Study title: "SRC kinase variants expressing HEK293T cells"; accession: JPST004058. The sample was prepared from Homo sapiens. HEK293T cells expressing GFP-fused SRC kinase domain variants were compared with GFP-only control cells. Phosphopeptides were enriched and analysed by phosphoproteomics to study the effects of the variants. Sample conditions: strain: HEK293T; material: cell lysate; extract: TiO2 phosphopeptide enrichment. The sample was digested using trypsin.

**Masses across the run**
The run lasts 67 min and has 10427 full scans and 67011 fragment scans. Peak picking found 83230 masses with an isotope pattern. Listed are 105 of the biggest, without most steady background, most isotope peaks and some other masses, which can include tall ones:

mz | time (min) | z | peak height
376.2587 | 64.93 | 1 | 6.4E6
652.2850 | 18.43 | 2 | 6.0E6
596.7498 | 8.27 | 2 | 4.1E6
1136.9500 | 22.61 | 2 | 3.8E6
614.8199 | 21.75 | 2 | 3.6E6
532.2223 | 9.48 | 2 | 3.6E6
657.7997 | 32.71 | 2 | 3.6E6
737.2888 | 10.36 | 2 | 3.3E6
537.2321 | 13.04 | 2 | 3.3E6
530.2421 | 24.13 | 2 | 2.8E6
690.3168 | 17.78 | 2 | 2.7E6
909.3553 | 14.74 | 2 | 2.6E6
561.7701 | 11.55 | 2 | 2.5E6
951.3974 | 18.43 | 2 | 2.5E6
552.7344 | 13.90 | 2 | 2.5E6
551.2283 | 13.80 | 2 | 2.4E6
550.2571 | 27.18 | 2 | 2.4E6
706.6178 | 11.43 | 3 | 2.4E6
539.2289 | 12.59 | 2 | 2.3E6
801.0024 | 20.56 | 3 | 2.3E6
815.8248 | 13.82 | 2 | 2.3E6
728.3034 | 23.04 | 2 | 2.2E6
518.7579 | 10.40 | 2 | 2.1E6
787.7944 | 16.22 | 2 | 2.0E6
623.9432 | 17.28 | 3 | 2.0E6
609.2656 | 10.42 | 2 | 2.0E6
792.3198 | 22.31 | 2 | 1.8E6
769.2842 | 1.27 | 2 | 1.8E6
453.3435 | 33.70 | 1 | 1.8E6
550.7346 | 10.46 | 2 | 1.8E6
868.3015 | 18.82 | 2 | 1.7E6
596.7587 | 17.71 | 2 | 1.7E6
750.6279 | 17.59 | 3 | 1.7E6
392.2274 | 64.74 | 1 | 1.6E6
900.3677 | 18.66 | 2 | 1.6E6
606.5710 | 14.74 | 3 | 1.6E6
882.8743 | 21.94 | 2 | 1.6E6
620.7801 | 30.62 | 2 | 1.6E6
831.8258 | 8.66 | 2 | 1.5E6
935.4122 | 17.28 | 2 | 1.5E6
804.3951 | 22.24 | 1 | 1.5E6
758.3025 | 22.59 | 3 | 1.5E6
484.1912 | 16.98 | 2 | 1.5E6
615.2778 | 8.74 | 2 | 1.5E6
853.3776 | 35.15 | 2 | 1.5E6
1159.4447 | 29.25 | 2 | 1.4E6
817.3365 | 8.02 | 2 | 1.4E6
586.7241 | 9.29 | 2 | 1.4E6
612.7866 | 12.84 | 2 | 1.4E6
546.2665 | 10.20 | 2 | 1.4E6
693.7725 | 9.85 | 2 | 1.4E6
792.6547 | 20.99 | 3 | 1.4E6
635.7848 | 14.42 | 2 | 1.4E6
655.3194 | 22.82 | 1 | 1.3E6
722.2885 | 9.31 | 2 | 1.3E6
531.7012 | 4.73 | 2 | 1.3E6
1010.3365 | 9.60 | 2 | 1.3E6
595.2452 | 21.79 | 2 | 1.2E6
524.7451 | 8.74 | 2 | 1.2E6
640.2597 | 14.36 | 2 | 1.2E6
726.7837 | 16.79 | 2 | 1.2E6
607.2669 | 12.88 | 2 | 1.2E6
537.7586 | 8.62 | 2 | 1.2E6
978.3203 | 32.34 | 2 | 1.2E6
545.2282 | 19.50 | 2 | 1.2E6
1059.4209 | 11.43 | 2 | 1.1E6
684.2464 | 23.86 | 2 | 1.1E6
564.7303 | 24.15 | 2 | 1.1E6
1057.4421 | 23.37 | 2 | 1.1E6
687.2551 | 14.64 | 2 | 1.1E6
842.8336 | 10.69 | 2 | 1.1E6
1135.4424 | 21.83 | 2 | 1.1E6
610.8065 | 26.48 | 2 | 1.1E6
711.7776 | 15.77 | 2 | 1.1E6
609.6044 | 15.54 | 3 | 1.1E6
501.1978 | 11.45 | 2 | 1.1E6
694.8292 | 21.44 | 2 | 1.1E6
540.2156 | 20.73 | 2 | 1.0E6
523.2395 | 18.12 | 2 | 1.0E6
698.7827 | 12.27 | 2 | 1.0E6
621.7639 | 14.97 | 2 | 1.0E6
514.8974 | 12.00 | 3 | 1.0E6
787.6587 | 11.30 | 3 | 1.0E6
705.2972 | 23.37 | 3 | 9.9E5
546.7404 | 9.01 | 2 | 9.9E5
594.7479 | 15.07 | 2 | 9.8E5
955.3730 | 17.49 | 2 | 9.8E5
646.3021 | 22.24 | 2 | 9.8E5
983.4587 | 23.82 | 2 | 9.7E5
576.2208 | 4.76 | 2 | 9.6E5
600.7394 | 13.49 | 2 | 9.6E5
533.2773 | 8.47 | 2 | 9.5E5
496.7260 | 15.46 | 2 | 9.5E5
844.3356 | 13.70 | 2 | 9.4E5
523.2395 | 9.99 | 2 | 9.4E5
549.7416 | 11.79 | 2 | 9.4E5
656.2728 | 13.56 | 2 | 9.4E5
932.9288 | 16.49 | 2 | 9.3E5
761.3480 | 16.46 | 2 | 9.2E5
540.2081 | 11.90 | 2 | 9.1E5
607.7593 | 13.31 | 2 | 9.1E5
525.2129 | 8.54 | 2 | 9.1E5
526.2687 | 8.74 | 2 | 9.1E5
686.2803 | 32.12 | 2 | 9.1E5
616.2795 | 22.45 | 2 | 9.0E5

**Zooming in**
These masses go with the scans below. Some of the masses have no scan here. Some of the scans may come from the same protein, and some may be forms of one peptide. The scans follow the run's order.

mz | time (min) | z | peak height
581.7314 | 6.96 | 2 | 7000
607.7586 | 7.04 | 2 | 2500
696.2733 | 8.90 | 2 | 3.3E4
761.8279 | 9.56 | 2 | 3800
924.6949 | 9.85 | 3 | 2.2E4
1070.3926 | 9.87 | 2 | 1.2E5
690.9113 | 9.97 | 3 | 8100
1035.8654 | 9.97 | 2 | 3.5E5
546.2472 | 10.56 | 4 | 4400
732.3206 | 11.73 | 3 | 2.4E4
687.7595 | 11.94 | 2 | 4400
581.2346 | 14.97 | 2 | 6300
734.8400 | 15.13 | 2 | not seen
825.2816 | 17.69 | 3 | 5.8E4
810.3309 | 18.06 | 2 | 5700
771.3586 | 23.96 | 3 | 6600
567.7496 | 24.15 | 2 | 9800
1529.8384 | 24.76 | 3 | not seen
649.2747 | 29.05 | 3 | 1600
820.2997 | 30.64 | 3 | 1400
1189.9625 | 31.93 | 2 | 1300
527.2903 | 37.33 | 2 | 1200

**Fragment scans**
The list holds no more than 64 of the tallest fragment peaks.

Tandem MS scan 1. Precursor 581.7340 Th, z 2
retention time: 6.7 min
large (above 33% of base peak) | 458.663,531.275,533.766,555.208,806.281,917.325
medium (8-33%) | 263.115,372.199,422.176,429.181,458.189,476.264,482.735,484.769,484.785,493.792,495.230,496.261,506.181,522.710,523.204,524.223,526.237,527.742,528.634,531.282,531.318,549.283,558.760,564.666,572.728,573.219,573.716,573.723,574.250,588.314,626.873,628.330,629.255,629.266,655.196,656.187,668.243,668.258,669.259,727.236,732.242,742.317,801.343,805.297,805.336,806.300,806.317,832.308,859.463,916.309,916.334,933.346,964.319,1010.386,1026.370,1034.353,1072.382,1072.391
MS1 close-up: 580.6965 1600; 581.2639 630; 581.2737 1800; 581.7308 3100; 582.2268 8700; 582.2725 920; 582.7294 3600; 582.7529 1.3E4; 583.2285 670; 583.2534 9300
Best match: TQQHYY(+79.97)DK (toss-up, 55%); TQQHY(+79.97)YDK (long shot, 30%)
Positional isomers that this scan does not fully resolve.
Source protein: Glycogen phosphorylase, liver form (PYGL, P06737)
Marked peaks (first sequence): 458.663 -> y6-NH3^2, 495.230 -> b4, 572.728 -> precursor-H2O^2, 573.219 -> precursor-NH3^2, 573.723 -> precursor-NH3^2 13C, 668.243 -> y4, 805.297 -> y5, 916.334 -> y6-NH3, 933.346 -> y6

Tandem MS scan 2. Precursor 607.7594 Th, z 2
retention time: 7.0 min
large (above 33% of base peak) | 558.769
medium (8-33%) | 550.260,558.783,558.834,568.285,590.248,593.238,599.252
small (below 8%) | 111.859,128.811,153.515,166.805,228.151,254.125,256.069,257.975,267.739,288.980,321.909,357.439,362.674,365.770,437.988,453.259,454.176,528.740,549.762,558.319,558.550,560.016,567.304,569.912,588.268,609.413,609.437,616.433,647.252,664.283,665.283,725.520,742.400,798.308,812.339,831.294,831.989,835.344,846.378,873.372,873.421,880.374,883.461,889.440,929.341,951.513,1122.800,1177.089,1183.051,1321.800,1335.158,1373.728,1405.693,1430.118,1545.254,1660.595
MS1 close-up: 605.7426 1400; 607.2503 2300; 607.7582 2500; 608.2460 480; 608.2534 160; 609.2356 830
Best match: NRIS(+79.97)NC(+57.02)SQR (near certain, 98%)
Source protein: Kinesin-like protein KIF7 (KIF7, Q2M1P5)
Marked peaks: 254.125 -> b2-NH3, 453.259 -> b4-H3PO4, 558.769 -> precursor-H3PO4^2, 567.304 -> b5-H3PO4, 599.252 -> precursor-NH3^2, 647.252 -> y5-NH3, 664.283 -> y5, 665.283 -> b5, 831.294 -> y6, 846.378 -> y7-H3PO4

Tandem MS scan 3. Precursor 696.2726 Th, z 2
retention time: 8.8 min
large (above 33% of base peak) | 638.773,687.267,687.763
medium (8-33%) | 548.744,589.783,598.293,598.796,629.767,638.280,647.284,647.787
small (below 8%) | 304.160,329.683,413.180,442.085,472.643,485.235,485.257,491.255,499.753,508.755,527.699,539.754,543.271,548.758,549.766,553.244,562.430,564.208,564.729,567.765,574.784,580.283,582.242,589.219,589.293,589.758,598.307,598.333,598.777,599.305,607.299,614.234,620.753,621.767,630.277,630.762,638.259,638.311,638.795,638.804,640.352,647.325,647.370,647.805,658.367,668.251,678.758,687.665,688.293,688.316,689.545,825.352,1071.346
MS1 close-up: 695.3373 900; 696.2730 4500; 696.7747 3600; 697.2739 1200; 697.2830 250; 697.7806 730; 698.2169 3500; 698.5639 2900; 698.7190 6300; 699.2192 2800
Best match: QS(+79.97)PSSS(+79.97)PTRER (very likely, 85%); another sequence or form (long shot, 15%)
Source protein: Choline-phosphate cytidylyltransferase A (PCYT1A, P49585)
Marked peaks: 304.160 -> y2, 329.683 -> y5^2, 413.180 -> y6^2, 499.753 -> y9-H3PO4^2, 548.744 -> y9^2, 640.352 -> y5-H2O, 647.284 -> precursor-H3PO4^2, 647.787 -> precursor-H3PO4^2 13C, 658.367 -> y5, 687.267 -> precursor-H2O^2, 687.763 -> precursor-NH3^2, 825.352 -> y6, 1071.346 -> b9-NH3

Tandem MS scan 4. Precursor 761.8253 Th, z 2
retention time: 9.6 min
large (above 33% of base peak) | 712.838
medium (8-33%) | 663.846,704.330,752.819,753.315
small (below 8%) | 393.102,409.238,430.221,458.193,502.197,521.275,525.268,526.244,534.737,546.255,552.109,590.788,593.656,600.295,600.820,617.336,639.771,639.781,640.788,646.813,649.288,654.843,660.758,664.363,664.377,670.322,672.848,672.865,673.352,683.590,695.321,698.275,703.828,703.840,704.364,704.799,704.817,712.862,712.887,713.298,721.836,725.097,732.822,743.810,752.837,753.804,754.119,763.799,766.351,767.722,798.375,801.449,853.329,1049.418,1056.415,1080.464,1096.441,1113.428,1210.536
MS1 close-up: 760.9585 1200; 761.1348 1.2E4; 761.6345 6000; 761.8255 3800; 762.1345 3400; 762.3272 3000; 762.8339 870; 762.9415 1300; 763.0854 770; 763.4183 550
Best match: DRANS(+79.97)TQSRLS(+79.97)K (likely, 70%); DRANS(+79.97)TQS(+79.97)RLSK (long shot, 15%); another sequence or form (long shot, 15%)
Positional isomers that this scan does not fully resolve.
Source protein: WD repeat-containing protein 20 (WDR20, Q8TBZ3)
Marked peaks (first sequence): 526.244 -> b5-H3PO4, 639.781 -> b11-H3PO4^2, 670.322 -> y5, 712.838 -> precursor-H3PO4^2, 752.819 -> precursor-H2O^2, 753.315 -> precursor-NH3^2, 798.375 -> y6, 801.449 -> y7-H3PO4, 853.329 -> b7, 1049.418 -> y8-NH3, 1096.441 -> b9

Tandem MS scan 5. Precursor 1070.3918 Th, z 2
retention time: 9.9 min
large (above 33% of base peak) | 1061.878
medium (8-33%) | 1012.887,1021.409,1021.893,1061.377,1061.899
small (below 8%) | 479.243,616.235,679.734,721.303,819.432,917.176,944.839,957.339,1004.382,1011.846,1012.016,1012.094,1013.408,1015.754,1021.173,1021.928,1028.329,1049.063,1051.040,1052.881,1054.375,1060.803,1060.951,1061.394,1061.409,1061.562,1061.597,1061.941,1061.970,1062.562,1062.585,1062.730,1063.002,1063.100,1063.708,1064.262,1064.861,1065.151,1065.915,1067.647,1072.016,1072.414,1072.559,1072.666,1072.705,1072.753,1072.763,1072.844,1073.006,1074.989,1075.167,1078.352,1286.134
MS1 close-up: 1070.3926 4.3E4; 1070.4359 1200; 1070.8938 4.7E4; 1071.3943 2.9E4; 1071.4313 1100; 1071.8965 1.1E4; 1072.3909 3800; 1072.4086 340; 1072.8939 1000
Best match: QNGSNDSDRYS(+79.97)DNEEDSK (long shot, 20%); QNGSNDS(+79.97)DRYSDNEEDSK (long shot, 20%); QNGSNDSDRY(+79.97)SDNEEDSK (long shot, 15%); another sequence or form (toss-up, 45%)
Positional isomers that this scan does not fully resolve.
Source protein: Lamina-associated polypeptide 2, isoforms beta/gamma (TMPO, P42167), if the peptide is right
Marked peaks (first sequence): 616.235 -> b6, 721.303 -> y6, 1021.409 -> precursor-H3PO4^2, 1061.377 -> precursor-H2O^2, 1061.878 -> precursor-NH3^2

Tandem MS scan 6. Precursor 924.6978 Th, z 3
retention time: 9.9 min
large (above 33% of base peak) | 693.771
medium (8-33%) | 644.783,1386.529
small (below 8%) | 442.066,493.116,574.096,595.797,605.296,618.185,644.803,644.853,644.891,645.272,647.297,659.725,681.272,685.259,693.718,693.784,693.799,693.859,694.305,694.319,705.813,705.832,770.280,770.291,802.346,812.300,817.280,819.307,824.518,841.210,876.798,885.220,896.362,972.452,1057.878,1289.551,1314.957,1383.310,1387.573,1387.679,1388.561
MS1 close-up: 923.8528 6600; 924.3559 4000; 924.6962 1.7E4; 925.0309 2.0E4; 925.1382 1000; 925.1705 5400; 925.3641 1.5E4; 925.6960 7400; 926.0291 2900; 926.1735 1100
Best match: unknown

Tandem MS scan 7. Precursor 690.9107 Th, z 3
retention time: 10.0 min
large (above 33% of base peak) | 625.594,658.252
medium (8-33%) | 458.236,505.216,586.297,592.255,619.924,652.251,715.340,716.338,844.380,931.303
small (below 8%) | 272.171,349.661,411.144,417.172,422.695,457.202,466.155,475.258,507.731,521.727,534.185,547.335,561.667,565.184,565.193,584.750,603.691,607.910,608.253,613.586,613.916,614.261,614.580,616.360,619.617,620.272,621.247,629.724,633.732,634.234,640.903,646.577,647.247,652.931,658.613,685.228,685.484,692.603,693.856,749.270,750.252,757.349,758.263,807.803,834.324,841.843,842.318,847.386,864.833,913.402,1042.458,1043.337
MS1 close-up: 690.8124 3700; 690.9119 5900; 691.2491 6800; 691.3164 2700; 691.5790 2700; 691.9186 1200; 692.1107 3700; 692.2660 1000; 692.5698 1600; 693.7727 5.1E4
Best match: RSDVQEES(+79.97)EGS(+79.97)DTDDNK (near certain, 98%)
Source protein: Tyrosine-protein kinase BAZ1B (BAZ1B, Q9UIG0)
Marked peaks: 349.661 -> b6-NH3^2, 417.172 -> y8-H3PO4^2, 422.695 -> b7^2, 457.202 -> b8-H3PO4^2, 458.236 -> b4, 466.155 -> y8^2, 521.727 -> b9-H3PO4^2, 565.184 -> y10-H3PO4^2, 586.297 -> b5, 592.255 -> y5, 633.732 -> b11-H3PO4^2, 634.234 -> b11-H3PO4^2 13C, 658.252 -> precursor-H3PO4^3, 685.228 -> precursor-NH3^3, 715.340 -> b6, 758.263 -> y13-H3PO4^2, 807.803 -> y14-H3PO4^2, 844.380 -> b7, 913.402 -> b8-H3PO4, 931.303 -> y8, 1042.458 -> b9-H3PO4, 1043.337 -> y9-NH3

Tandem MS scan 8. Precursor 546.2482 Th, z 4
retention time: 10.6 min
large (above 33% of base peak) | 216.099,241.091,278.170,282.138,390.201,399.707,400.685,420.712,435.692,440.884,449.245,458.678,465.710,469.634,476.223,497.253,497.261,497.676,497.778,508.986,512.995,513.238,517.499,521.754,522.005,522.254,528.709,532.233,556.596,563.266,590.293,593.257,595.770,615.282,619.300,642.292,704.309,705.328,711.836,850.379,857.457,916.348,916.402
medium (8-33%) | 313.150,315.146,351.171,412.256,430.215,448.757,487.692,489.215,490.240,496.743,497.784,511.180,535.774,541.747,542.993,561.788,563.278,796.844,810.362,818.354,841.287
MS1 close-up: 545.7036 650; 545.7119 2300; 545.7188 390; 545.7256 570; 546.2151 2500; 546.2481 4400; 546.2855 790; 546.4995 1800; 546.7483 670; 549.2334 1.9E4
Best match: DRPGHVSQKY(+79.97)SQEGNSGQK (toss-up, 40%); DRPGHVS(+79.97)QKYSQEGNSGQK (long shot, 15%); another sequence or form (toss-up, 45%)
Positional isomers that this scan does not fully resolve.
Source protein: RNA-binding protein 12B (RBM12B, Q8IXT5), if the peptide is right
Marked peaks (first sequence): 282.138 -> b5^2, 351.171 -> b3-H2O, 430.215 -> b8-H2O^2, 521.754 -> precursor-H3PO4^4, 522.005 -> precursor-H3PO4^4 13C, 541.747 -> precursor-H2O^4, 563.266 -> b5, 590.293 -> y6, 796.844 -> b13^2, 810.362 -> y14^2, 916.402 -> y9-H2O

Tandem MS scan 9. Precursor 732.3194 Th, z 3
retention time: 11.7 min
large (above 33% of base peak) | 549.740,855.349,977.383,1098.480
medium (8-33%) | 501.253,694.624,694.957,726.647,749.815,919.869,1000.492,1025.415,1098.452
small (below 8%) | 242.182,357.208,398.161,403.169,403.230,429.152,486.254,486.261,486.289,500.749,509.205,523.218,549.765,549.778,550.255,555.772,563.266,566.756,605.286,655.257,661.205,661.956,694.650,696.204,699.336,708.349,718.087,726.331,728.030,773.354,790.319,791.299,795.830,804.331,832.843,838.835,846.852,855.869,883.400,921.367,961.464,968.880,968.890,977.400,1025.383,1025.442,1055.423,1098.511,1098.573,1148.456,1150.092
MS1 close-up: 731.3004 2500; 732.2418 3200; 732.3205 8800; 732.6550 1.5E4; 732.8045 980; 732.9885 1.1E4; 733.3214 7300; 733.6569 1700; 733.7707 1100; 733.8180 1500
Best match: IKDEPDNAQEY(+79.97)SHGQQQK (very likely, 90%)
Source protein: Zinc finger MYM-type protein 4 (ZMYM4, Q5VZL5)
Marked peaks: 242.182 -> b2, 357.208 -> b3, 403.230 -> y3, 486.254 -> b4, 694.624 -> y17^3, 708.349 -> y6-NH3, 726.647 -> precursor-NH3^3, 804.331 -> b13^2, 832.843 -> b14^2, 846.852 -> y14-NH3^2, 855.349 -> y14^2, 883.400 -> b8, 919.869 -> y15^2, 968.880 -> y16-NH3^2, 977.383 -> y16^2, 1055.423 -> y8

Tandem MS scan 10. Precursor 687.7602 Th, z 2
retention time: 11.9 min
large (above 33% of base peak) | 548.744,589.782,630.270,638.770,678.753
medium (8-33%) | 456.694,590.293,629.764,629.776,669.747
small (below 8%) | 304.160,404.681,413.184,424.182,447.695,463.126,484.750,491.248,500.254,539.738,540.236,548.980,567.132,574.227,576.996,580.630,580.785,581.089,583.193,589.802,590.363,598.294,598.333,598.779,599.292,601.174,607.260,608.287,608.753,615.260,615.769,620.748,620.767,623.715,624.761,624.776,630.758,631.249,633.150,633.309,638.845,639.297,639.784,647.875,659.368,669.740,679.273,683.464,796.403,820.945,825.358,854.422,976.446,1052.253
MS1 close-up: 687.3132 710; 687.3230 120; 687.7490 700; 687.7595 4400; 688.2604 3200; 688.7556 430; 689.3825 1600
Against scan 3, this peptide measures about 17.02 Da lighter. Recurring here: scan 3's y2, y6, y6^2 and y9^2.
Best match: (-17.03)-QS(+79.97)PSSSPT(+79.97)RER (toss-up, 55%); (-17.03)-QS(+79.97)PSSS(+79.97)PTRER (long shot, 20%); another sequence or form (long shot, 25%)
Positional isomers that this scan does not fully resolve.
Source protein: Choline-phosphate cytidylyltransferase A (PCYT1A, P49585), if the peptide is right
Marked peaks (first sequence): 304.160 -> y2, 413.184 -> y6^2, 447.695 -> y7-H2O^2, 456.694 -> y7^2, 463.126 -> b4, 539.738 -> y9-H2O^2, 540.236 -> y9-NH3^2, 548.744 -> y9^2, 638.770 -> precursor-H3PO4^2, 678.753 -> precursor-H2O^2, 825.358 -> y6

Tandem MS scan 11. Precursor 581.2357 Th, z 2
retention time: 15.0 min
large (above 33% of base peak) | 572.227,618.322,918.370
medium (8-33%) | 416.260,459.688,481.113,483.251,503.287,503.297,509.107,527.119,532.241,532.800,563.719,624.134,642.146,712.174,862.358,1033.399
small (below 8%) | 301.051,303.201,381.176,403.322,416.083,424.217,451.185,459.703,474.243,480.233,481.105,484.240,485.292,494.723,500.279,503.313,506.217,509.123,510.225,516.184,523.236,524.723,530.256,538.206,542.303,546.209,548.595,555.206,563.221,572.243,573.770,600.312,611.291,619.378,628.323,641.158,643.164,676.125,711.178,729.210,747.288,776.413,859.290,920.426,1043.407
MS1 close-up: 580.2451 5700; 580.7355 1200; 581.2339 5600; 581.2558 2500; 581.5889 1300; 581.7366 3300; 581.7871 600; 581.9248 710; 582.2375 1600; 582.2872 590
Best match: QDGY(+79.97)DSLQR (near certain, 99%)
Source protein: Cytokine receptor-like factor 3 (CRLF3, Q8IUI8)
Marked peaks: 416.083 -> int(DGY(+79.97)), 416.260 -> y3, 451.185 -> y7-NH3^2, 459.688 -> y7^2, 485.292 -> y4-H2O, 503.297 -> y4, 527.119 -> b4-NH3, 532.241 -> precursor-H3PO4^2, 572.227 -> precursor-H2O^2, 600.312 -> y5-H2O, 618.322 -> y5, 641.158 -> b5-H2O, 642.146 -> b5-NH3, 859.290 -> b7, 918.370 -> y7, 1033.399 -> y8

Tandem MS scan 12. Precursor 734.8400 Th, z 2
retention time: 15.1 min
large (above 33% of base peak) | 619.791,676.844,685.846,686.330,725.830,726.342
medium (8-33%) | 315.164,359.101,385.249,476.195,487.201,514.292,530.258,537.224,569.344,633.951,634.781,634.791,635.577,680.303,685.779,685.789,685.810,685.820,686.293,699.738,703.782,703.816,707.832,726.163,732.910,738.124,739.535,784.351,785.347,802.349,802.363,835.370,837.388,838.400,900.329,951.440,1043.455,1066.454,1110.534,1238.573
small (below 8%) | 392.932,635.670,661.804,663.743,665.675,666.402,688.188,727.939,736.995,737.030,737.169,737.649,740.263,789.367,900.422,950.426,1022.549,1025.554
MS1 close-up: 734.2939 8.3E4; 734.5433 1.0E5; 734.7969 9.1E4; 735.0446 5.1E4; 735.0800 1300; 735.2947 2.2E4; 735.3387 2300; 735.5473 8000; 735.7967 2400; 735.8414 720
Best match: ETSEGKTS(+79.97)PSPIR (likely, 65%); ETSEGKT(+79.97)SPSPIR (long shot, 25%); another sequence or form (long shot, 10%)
Positional isomers that this scan does not fully resolve.
Source protein: Histone acetyltransferase KAT6B (KAT6B, Q8WYB5)
Marked peaks (first sequence): 315.164 -> int(EGK), 385.249 -> y3, 569.344 -> y5, 619.791 -> y11^2, 661.804 -> y12-NH3^2, 685.846 -> precursor-H3PO4^2, 725.830 -> precursor-H2O^2, 802.363 -> b8-H3PO4, 837.388 -> y7, 900.329 -> b8, 1238.573 -> y11

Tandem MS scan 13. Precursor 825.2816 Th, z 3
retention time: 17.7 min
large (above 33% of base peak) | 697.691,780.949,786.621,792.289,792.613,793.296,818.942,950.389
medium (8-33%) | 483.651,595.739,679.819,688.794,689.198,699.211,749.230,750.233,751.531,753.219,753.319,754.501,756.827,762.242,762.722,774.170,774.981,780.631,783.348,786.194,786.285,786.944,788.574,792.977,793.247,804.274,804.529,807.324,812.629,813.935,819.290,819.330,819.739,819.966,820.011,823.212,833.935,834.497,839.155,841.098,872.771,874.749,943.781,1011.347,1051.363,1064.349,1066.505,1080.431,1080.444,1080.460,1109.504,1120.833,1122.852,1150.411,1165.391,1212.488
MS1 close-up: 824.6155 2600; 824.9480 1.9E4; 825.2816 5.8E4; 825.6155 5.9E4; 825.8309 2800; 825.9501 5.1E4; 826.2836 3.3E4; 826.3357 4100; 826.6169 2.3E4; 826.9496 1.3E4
Best match: unassigned

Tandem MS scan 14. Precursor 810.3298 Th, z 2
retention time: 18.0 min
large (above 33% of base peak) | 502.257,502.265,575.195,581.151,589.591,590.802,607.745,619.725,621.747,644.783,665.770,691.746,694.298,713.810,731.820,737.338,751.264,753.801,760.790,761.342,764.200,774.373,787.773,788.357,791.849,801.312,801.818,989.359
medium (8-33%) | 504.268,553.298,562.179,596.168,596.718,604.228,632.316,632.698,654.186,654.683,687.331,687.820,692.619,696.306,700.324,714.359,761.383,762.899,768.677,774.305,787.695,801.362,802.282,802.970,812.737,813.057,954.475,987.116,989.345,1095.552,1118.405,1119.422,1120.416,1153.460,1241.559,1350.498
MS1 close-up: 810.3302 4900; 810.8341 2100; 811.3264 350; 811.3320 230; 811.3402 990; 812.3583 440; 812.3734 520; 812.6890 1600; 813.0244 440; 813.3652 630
Best match: NY(+79.97)C(+57.02)SLRDETPER (toss-up, 45%); NYC(+57.02)S(+79.97)LRDETPER (long shot, 15%); another sequence or form (toss-up, 40%)
Positional isomers that this scan does not fully resolve.
Source protein: Msx2-interacting protein (SPEN, Q96T58), if the peptide is right
Marked peaks (first sequence): 502.265 -> y4, 761.342 -> precursor-H3PO4^2, 801.312 -> precursor-H2O^2, 801.818 -> precursor-NH3^2, 989.359 -> b7, 1118.405 -> b8

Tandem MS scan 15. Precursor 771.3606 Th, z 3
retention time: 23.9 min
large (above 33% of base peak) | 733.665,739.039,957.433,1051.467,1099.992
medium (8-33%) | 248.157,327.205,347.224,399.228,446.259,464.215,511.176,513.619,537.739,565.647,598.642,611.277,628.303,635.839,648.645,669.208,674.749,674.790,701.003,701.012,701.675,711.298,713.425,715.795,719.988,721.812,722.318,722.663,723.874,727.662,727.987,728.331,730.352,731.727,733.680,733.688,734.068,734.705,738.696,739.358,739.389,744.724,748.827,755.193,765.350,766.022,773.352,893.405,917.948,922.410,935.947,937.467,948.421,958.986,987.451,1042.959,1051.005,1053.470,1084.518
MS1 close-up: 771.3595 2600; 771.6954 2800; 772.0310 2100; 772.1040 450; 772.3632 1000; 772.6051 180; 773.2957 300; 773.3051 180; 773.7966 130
Best match: IPSTENSSQEISVEERT(+79.97)PTK (toss-up, 40%); IPSTENSSQEIS(+79.97)VEERTPTK (long shot, 35%); IPSTENSSQEISVEERTPT(+79.97)K (long shot, 10%); another sequence or form (long shot, 15%)
Positional isomers that this scan does not fully resolve.
Source protein: Msx2-interacting protein (SPEN, Q96T58)
Marked peaks (first sequence): 248.157 -> y2, 327.205 -> y3-H2O, 399.228 -> b4, 635.839 -> y11-H3PO4^2, 733.665 -> y19^3, 738.696 -> precursor-H3PO4^3, 765.350 -> precursor-H2O^3, 922.410 -> y7-H2O, 948.421 -> y16-H2O^2, 957.433 -> y16^2, 1042.959 -> y18-NH3^2, 1051.005 -> y19-H3PO4^2, 1051.467 -> y18^2, 1099.992 -> y19^2

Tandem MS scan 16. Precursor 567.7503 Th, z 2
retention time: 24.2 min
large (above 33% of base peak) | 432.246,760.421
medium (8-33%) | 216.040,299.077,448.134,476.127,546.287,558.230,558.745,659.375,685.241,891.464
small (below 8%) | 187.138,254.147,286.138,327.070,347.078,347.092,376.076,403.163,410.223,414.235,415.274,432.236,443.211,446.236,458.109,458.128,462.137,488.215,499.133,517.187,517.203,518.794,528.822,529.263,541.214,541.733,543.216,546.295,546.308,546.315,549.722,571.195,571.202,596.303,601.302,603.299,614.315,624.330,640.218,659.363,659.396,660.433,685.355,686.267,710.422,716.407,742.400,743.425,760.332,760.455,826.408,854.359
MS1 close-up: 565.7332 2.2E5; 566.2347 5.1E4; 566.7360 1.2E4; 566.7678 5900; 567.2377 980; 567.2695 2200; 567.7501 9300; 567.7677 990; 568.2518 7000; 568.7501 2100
Best match: Y(+79.97)MTLNPSTK (near certain, 99%)
Source protein: Tyrosine-protein kinase BAZ1B (BAZ1B, Q9UIG0)
Marked peaks: 216.040 -> a1, 414.235 -> y4-H2O, 432.246 -> y4, 446.236 -> y8^2, 448.134 -> a3, 476.127 -> b3, 529.263 -> y5-NH3, 546.287 -> y5, 558.745 -> precursor-H2O^2, 571.195 -> b4-H2O, 659.375 -> y6, 685.241 -> b5-H2O, 760.421 -> y7, 891.464 -> y8

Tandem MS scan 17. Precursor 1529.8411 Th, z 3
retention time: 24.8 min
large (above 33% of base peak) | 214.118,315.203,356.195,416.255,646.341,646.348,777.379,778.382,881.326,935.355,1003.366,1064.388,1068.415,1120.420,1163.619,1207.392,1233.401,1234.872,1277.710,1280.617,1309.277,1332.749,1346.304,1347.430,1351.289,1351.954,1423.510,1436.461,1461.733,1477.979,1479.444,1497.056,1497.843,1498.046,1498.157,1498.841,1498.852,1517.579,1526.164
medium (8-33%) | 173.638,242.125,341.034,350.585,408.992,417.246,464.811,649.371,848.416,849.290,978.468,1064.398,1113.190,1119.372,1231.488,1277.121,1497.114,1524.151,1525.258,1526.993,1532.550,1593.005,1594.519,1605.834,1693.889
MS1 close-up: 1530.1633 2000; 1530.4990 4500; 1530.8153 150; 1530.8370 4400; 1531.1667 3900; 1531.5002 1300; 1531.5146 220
Best match: not identified

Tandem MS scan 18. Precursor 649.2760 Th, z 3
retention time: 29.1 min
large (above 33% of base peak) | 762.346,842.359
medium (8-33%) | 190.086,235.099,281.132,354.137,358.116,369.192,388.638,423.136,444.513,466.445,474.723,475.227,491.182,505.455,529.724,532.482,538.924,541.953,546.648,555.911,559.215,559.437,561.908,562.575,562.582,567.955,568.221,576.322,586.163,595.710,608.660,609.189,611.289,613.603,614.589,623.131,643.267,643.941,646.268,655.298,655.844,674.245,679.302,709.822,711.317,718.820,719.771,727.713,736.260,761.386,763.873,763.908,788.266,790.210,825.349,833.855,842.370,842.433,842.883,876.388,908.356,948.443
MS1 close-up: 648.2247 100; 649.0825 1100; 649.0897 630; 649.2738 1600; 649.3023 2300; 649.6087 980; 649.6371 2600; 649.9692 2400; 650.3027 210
Best match: DFC(+57.02)SQSC(+57.02)LSTY(+79.97)ELKK (very likely, 90%)
Source protein: Zinc finger MYM-type protein 4 (ZMYM4, Q5VZL5)
Marked peaks: 423.136 -> b3, 474.723 -> y7^2, 561.908 -> y13^3, 611.289 -> y9^2, 643.267 -> precursor-H2O^3, 709.822 -> y11-H2O^2, 718.820 -> y11^2, 762.346 -> y12^2, 833.855 -> y13-NH3^2, 842.359 -> y13^2, 948.443 -> y7

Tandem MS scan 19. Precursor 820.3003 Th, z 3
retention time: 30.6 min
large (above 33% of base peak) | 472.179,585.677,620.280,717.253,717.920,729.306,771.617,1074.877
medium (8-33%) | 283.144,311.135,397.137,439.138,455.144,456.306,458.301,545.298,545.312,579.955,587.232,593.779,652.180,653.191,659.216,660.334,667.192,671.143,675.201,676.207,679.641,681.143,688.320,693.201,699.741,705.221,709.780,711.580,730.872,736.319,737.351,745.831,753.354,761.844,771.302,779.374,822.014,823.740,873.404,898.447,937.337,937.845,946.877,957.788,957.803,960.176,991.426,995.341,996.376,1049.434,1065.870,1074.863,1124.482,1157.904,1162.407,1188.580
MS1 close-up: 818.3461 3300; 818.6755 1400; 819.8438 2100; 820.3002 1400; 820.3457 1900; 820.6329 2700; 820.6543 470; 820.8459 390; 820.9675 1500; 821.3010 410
Best match: FYC(+57.02)DY(+79.97)C(+57.02)DTY(+79.97)LTHDSPSVR (likely, 65%); FYC(+57.02)DYC(+57.02)DT(+79.97)Y(+79.97)LTHDSPSVR (long shot, 10%); FYC(+57.02)DY(+79.97)C(+57.02)DT(+79.97)YLTHDSPSVR (long shot, 5%); FYC(+57.02)DYC(+57.02)DTY(+79.97)LT(+79.97)HDSPSVR (long shot, 5%); another sequence or form (long shot, 15%)
Positional isomers that this scan does not fully resolve.
Source protein: U1 small nuclear ribonucleoprotein C (SNRPC, P09234)
Marked peaks (first sequence): 283.144 -> a2, 311.135 -> b2, 545.298 -> y5, 660.334 -> y6, 779.374 -> y7-H2O, 898.447 -> y8, 937.337 -> y14^2, 957.788 -> b13^2, 1065.870 -> y16-H2O^2, 1074.877 -> y16^2

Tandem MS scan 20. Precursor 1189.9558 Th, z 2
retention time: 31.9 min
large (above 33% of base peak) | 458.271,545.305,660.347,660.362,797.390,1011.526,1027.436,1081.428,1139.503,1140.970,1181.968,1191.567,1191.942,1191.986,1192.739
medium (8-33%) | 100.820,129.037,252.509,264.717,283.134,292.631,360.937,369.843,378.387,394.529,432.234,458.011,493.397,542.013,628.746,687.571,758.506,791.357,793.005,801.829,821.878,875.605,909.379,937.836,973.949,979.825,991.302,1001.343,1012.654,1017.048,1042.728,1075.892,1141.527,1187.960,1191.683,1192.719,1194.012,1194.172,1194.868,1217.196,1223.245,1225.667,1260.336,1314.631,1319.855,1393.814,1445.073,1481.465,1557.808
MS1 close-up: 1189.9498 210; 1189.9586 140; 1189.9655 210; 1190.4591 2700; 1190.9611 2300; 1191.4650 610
Best match: FYC(+57.02)DY(+79.97)C(+57.02)DTYLTHDSPSVR (toss-up, 50%); FYC(+57.02)DYC(+57.02)DTY(+79.97)LTHDSPSVR (long shot, 25%); FYC(+57.02)DYC(+57.02)DT(+79.97)YLTHDSPSVR (long shot, 5%); FY(+79.97)C(+57.02)DYC(+57.02)DTYLTHDSPSVR (long shot, 5%)
Positional isomers that this scan does not fully resolve.
Source protein: U1 small nuclear ribonucleoprotein C (SNRPC, P09234)
Marked peaks (first sequence): 458.271 -> y4, 545.305 -> y5, 797.390 -> y7, 1011.526 -> y9, 1140.970 -> precursor-H3PO4^2, 1481.465 -> b10

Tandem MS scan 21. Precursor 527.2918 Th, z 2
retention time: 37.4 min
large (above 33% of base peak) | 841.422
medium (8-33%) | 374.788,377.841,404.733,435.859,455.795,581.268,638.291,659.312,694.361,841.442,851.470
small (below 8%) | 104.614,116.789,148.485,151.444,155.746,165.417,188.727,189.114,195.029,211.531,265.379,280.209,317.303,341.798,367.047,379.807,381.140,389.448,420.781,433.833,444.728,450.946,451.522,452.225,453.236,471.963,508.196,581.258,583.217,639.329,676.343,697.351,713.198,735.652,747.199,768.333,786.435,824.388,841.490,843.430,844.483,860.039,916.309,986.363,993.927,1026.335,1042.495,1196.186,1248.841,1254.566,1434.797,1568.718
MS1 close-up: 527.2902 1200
Best match: VIFLENYR (near certain, 99%)
Source protein: Glycogen phosphorylase, liver form (PYGL, P06737) (or a close relative)
Marked peaks: 452.225 -> y3, 581.268 -> y4, 676.343 -> y5-H2O, 694.361 -> y5, 824.388 -> y6-NH3, 841.422 -> y6

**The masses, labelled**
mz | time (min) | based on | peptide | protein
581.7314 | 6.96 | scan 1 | TQQHYY(+79.97)DK (site uncertain) | PYGL
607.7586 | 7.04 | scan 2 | NRIS(+79.97)NC(+57.02)SQR | KIF7
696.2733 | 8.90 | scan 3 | QS(+79.97)PSSS(+79.97)PTRER | PCYT1A
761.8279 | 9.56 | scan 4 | DRANS(+79.97)TQSRLS(+79.97)K (site uncertain) | WDR20
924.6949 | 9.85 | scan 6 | unknown | -
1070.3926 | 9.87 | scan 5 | QNGSNDSDRYS(+79.97)DNEEDSK (only a guess) | TMPO, if the peptide is right
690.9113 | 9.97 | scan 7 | RSDVQEES(+79.97)EGS(+79.97)DTDDNK | BAZ1B
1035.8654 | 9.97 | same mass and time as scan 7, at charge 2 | RSDVQEES(+79.97)EGS(+79.97)DTDDNK | BAZ1B
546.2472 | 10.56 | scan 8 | DRPGHVSQKY(+79.97)SQEGNSGQK (only a guess) | RBM12B, if the peptide is right
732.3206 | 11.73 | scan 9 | IKDEPDNAQEY(+79.97)SHGQQQK | ZMYM4
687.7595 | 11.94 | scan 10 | (-17.03)-QS(+79.97)PSSSPT(+79.97)RER (uncertain) | PCYT1A, if the peptide is right
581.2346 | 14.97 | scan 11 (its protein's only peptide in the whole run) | QDGY(+79.97)DSLQR | CRLF3 (rests on one peptide)
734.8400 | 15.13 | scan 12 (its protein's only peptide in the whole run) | ETSEGKTS(+79.97)PSPIR (site uncertain) | KAT6B (rests on one peptide)
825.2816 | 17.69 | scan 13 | unknown | -
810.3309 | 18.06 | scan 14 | NY(+79.97)C(+57.02)SLRDETPER (only a guess) | SPEN, if the peptide is right
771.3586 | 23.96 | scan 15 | IPSTENSSQEISVEERT(+79.97)PTK (site uncertain) | SPEN
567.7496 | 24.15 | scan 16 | Y(+79.97)MTLNPSTK | BAZ1B
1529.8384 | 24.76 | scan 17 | unknown | -
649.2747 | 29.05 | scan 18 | DFC(+57.02)SQSC(+57.02)LSTY(+79.97)ELKK | ZMYM4
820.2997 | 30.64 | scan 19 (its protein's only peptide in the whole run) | FYC(+57.02)DY(+79.97)C(+57.02)DTY(+79.97)LTHDSPSVR (site uncertain) | SNRPC (rests on one peptide)
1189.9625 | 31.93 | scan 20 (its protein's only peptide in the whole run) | FYC(+57.02)DY(+79.97)C(+57.02)DTYLTHDSPSVR (site uncertain) | SNRPC (rests on one peptide)
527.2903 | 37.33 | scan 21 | VIFLENYR | PYGL (or a close relative)

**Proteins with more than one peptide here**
- Scans 1 and 21: 2 peptides of Glycogen phosphorylase, liver form (PYGL, P06737). These scans cover residues 71-78 and 643-650 of its 847 residues. 1 of the peptides could also come from a close relative.
- Scans 7 and 16: 2 peptides of Tyrosine-protein kinase BAZ1B (BAZ1B, Q9UIG0). These scans cover residues 298-306 and 698-714 of its 1483 residues.
- Scans 9 and 18: 2 peptides of Zinc finger MYM-type protein 4 (ZMYM4, Q5VZL5). These scans cover residues 272-289 and 415-429 of its 1548 residues.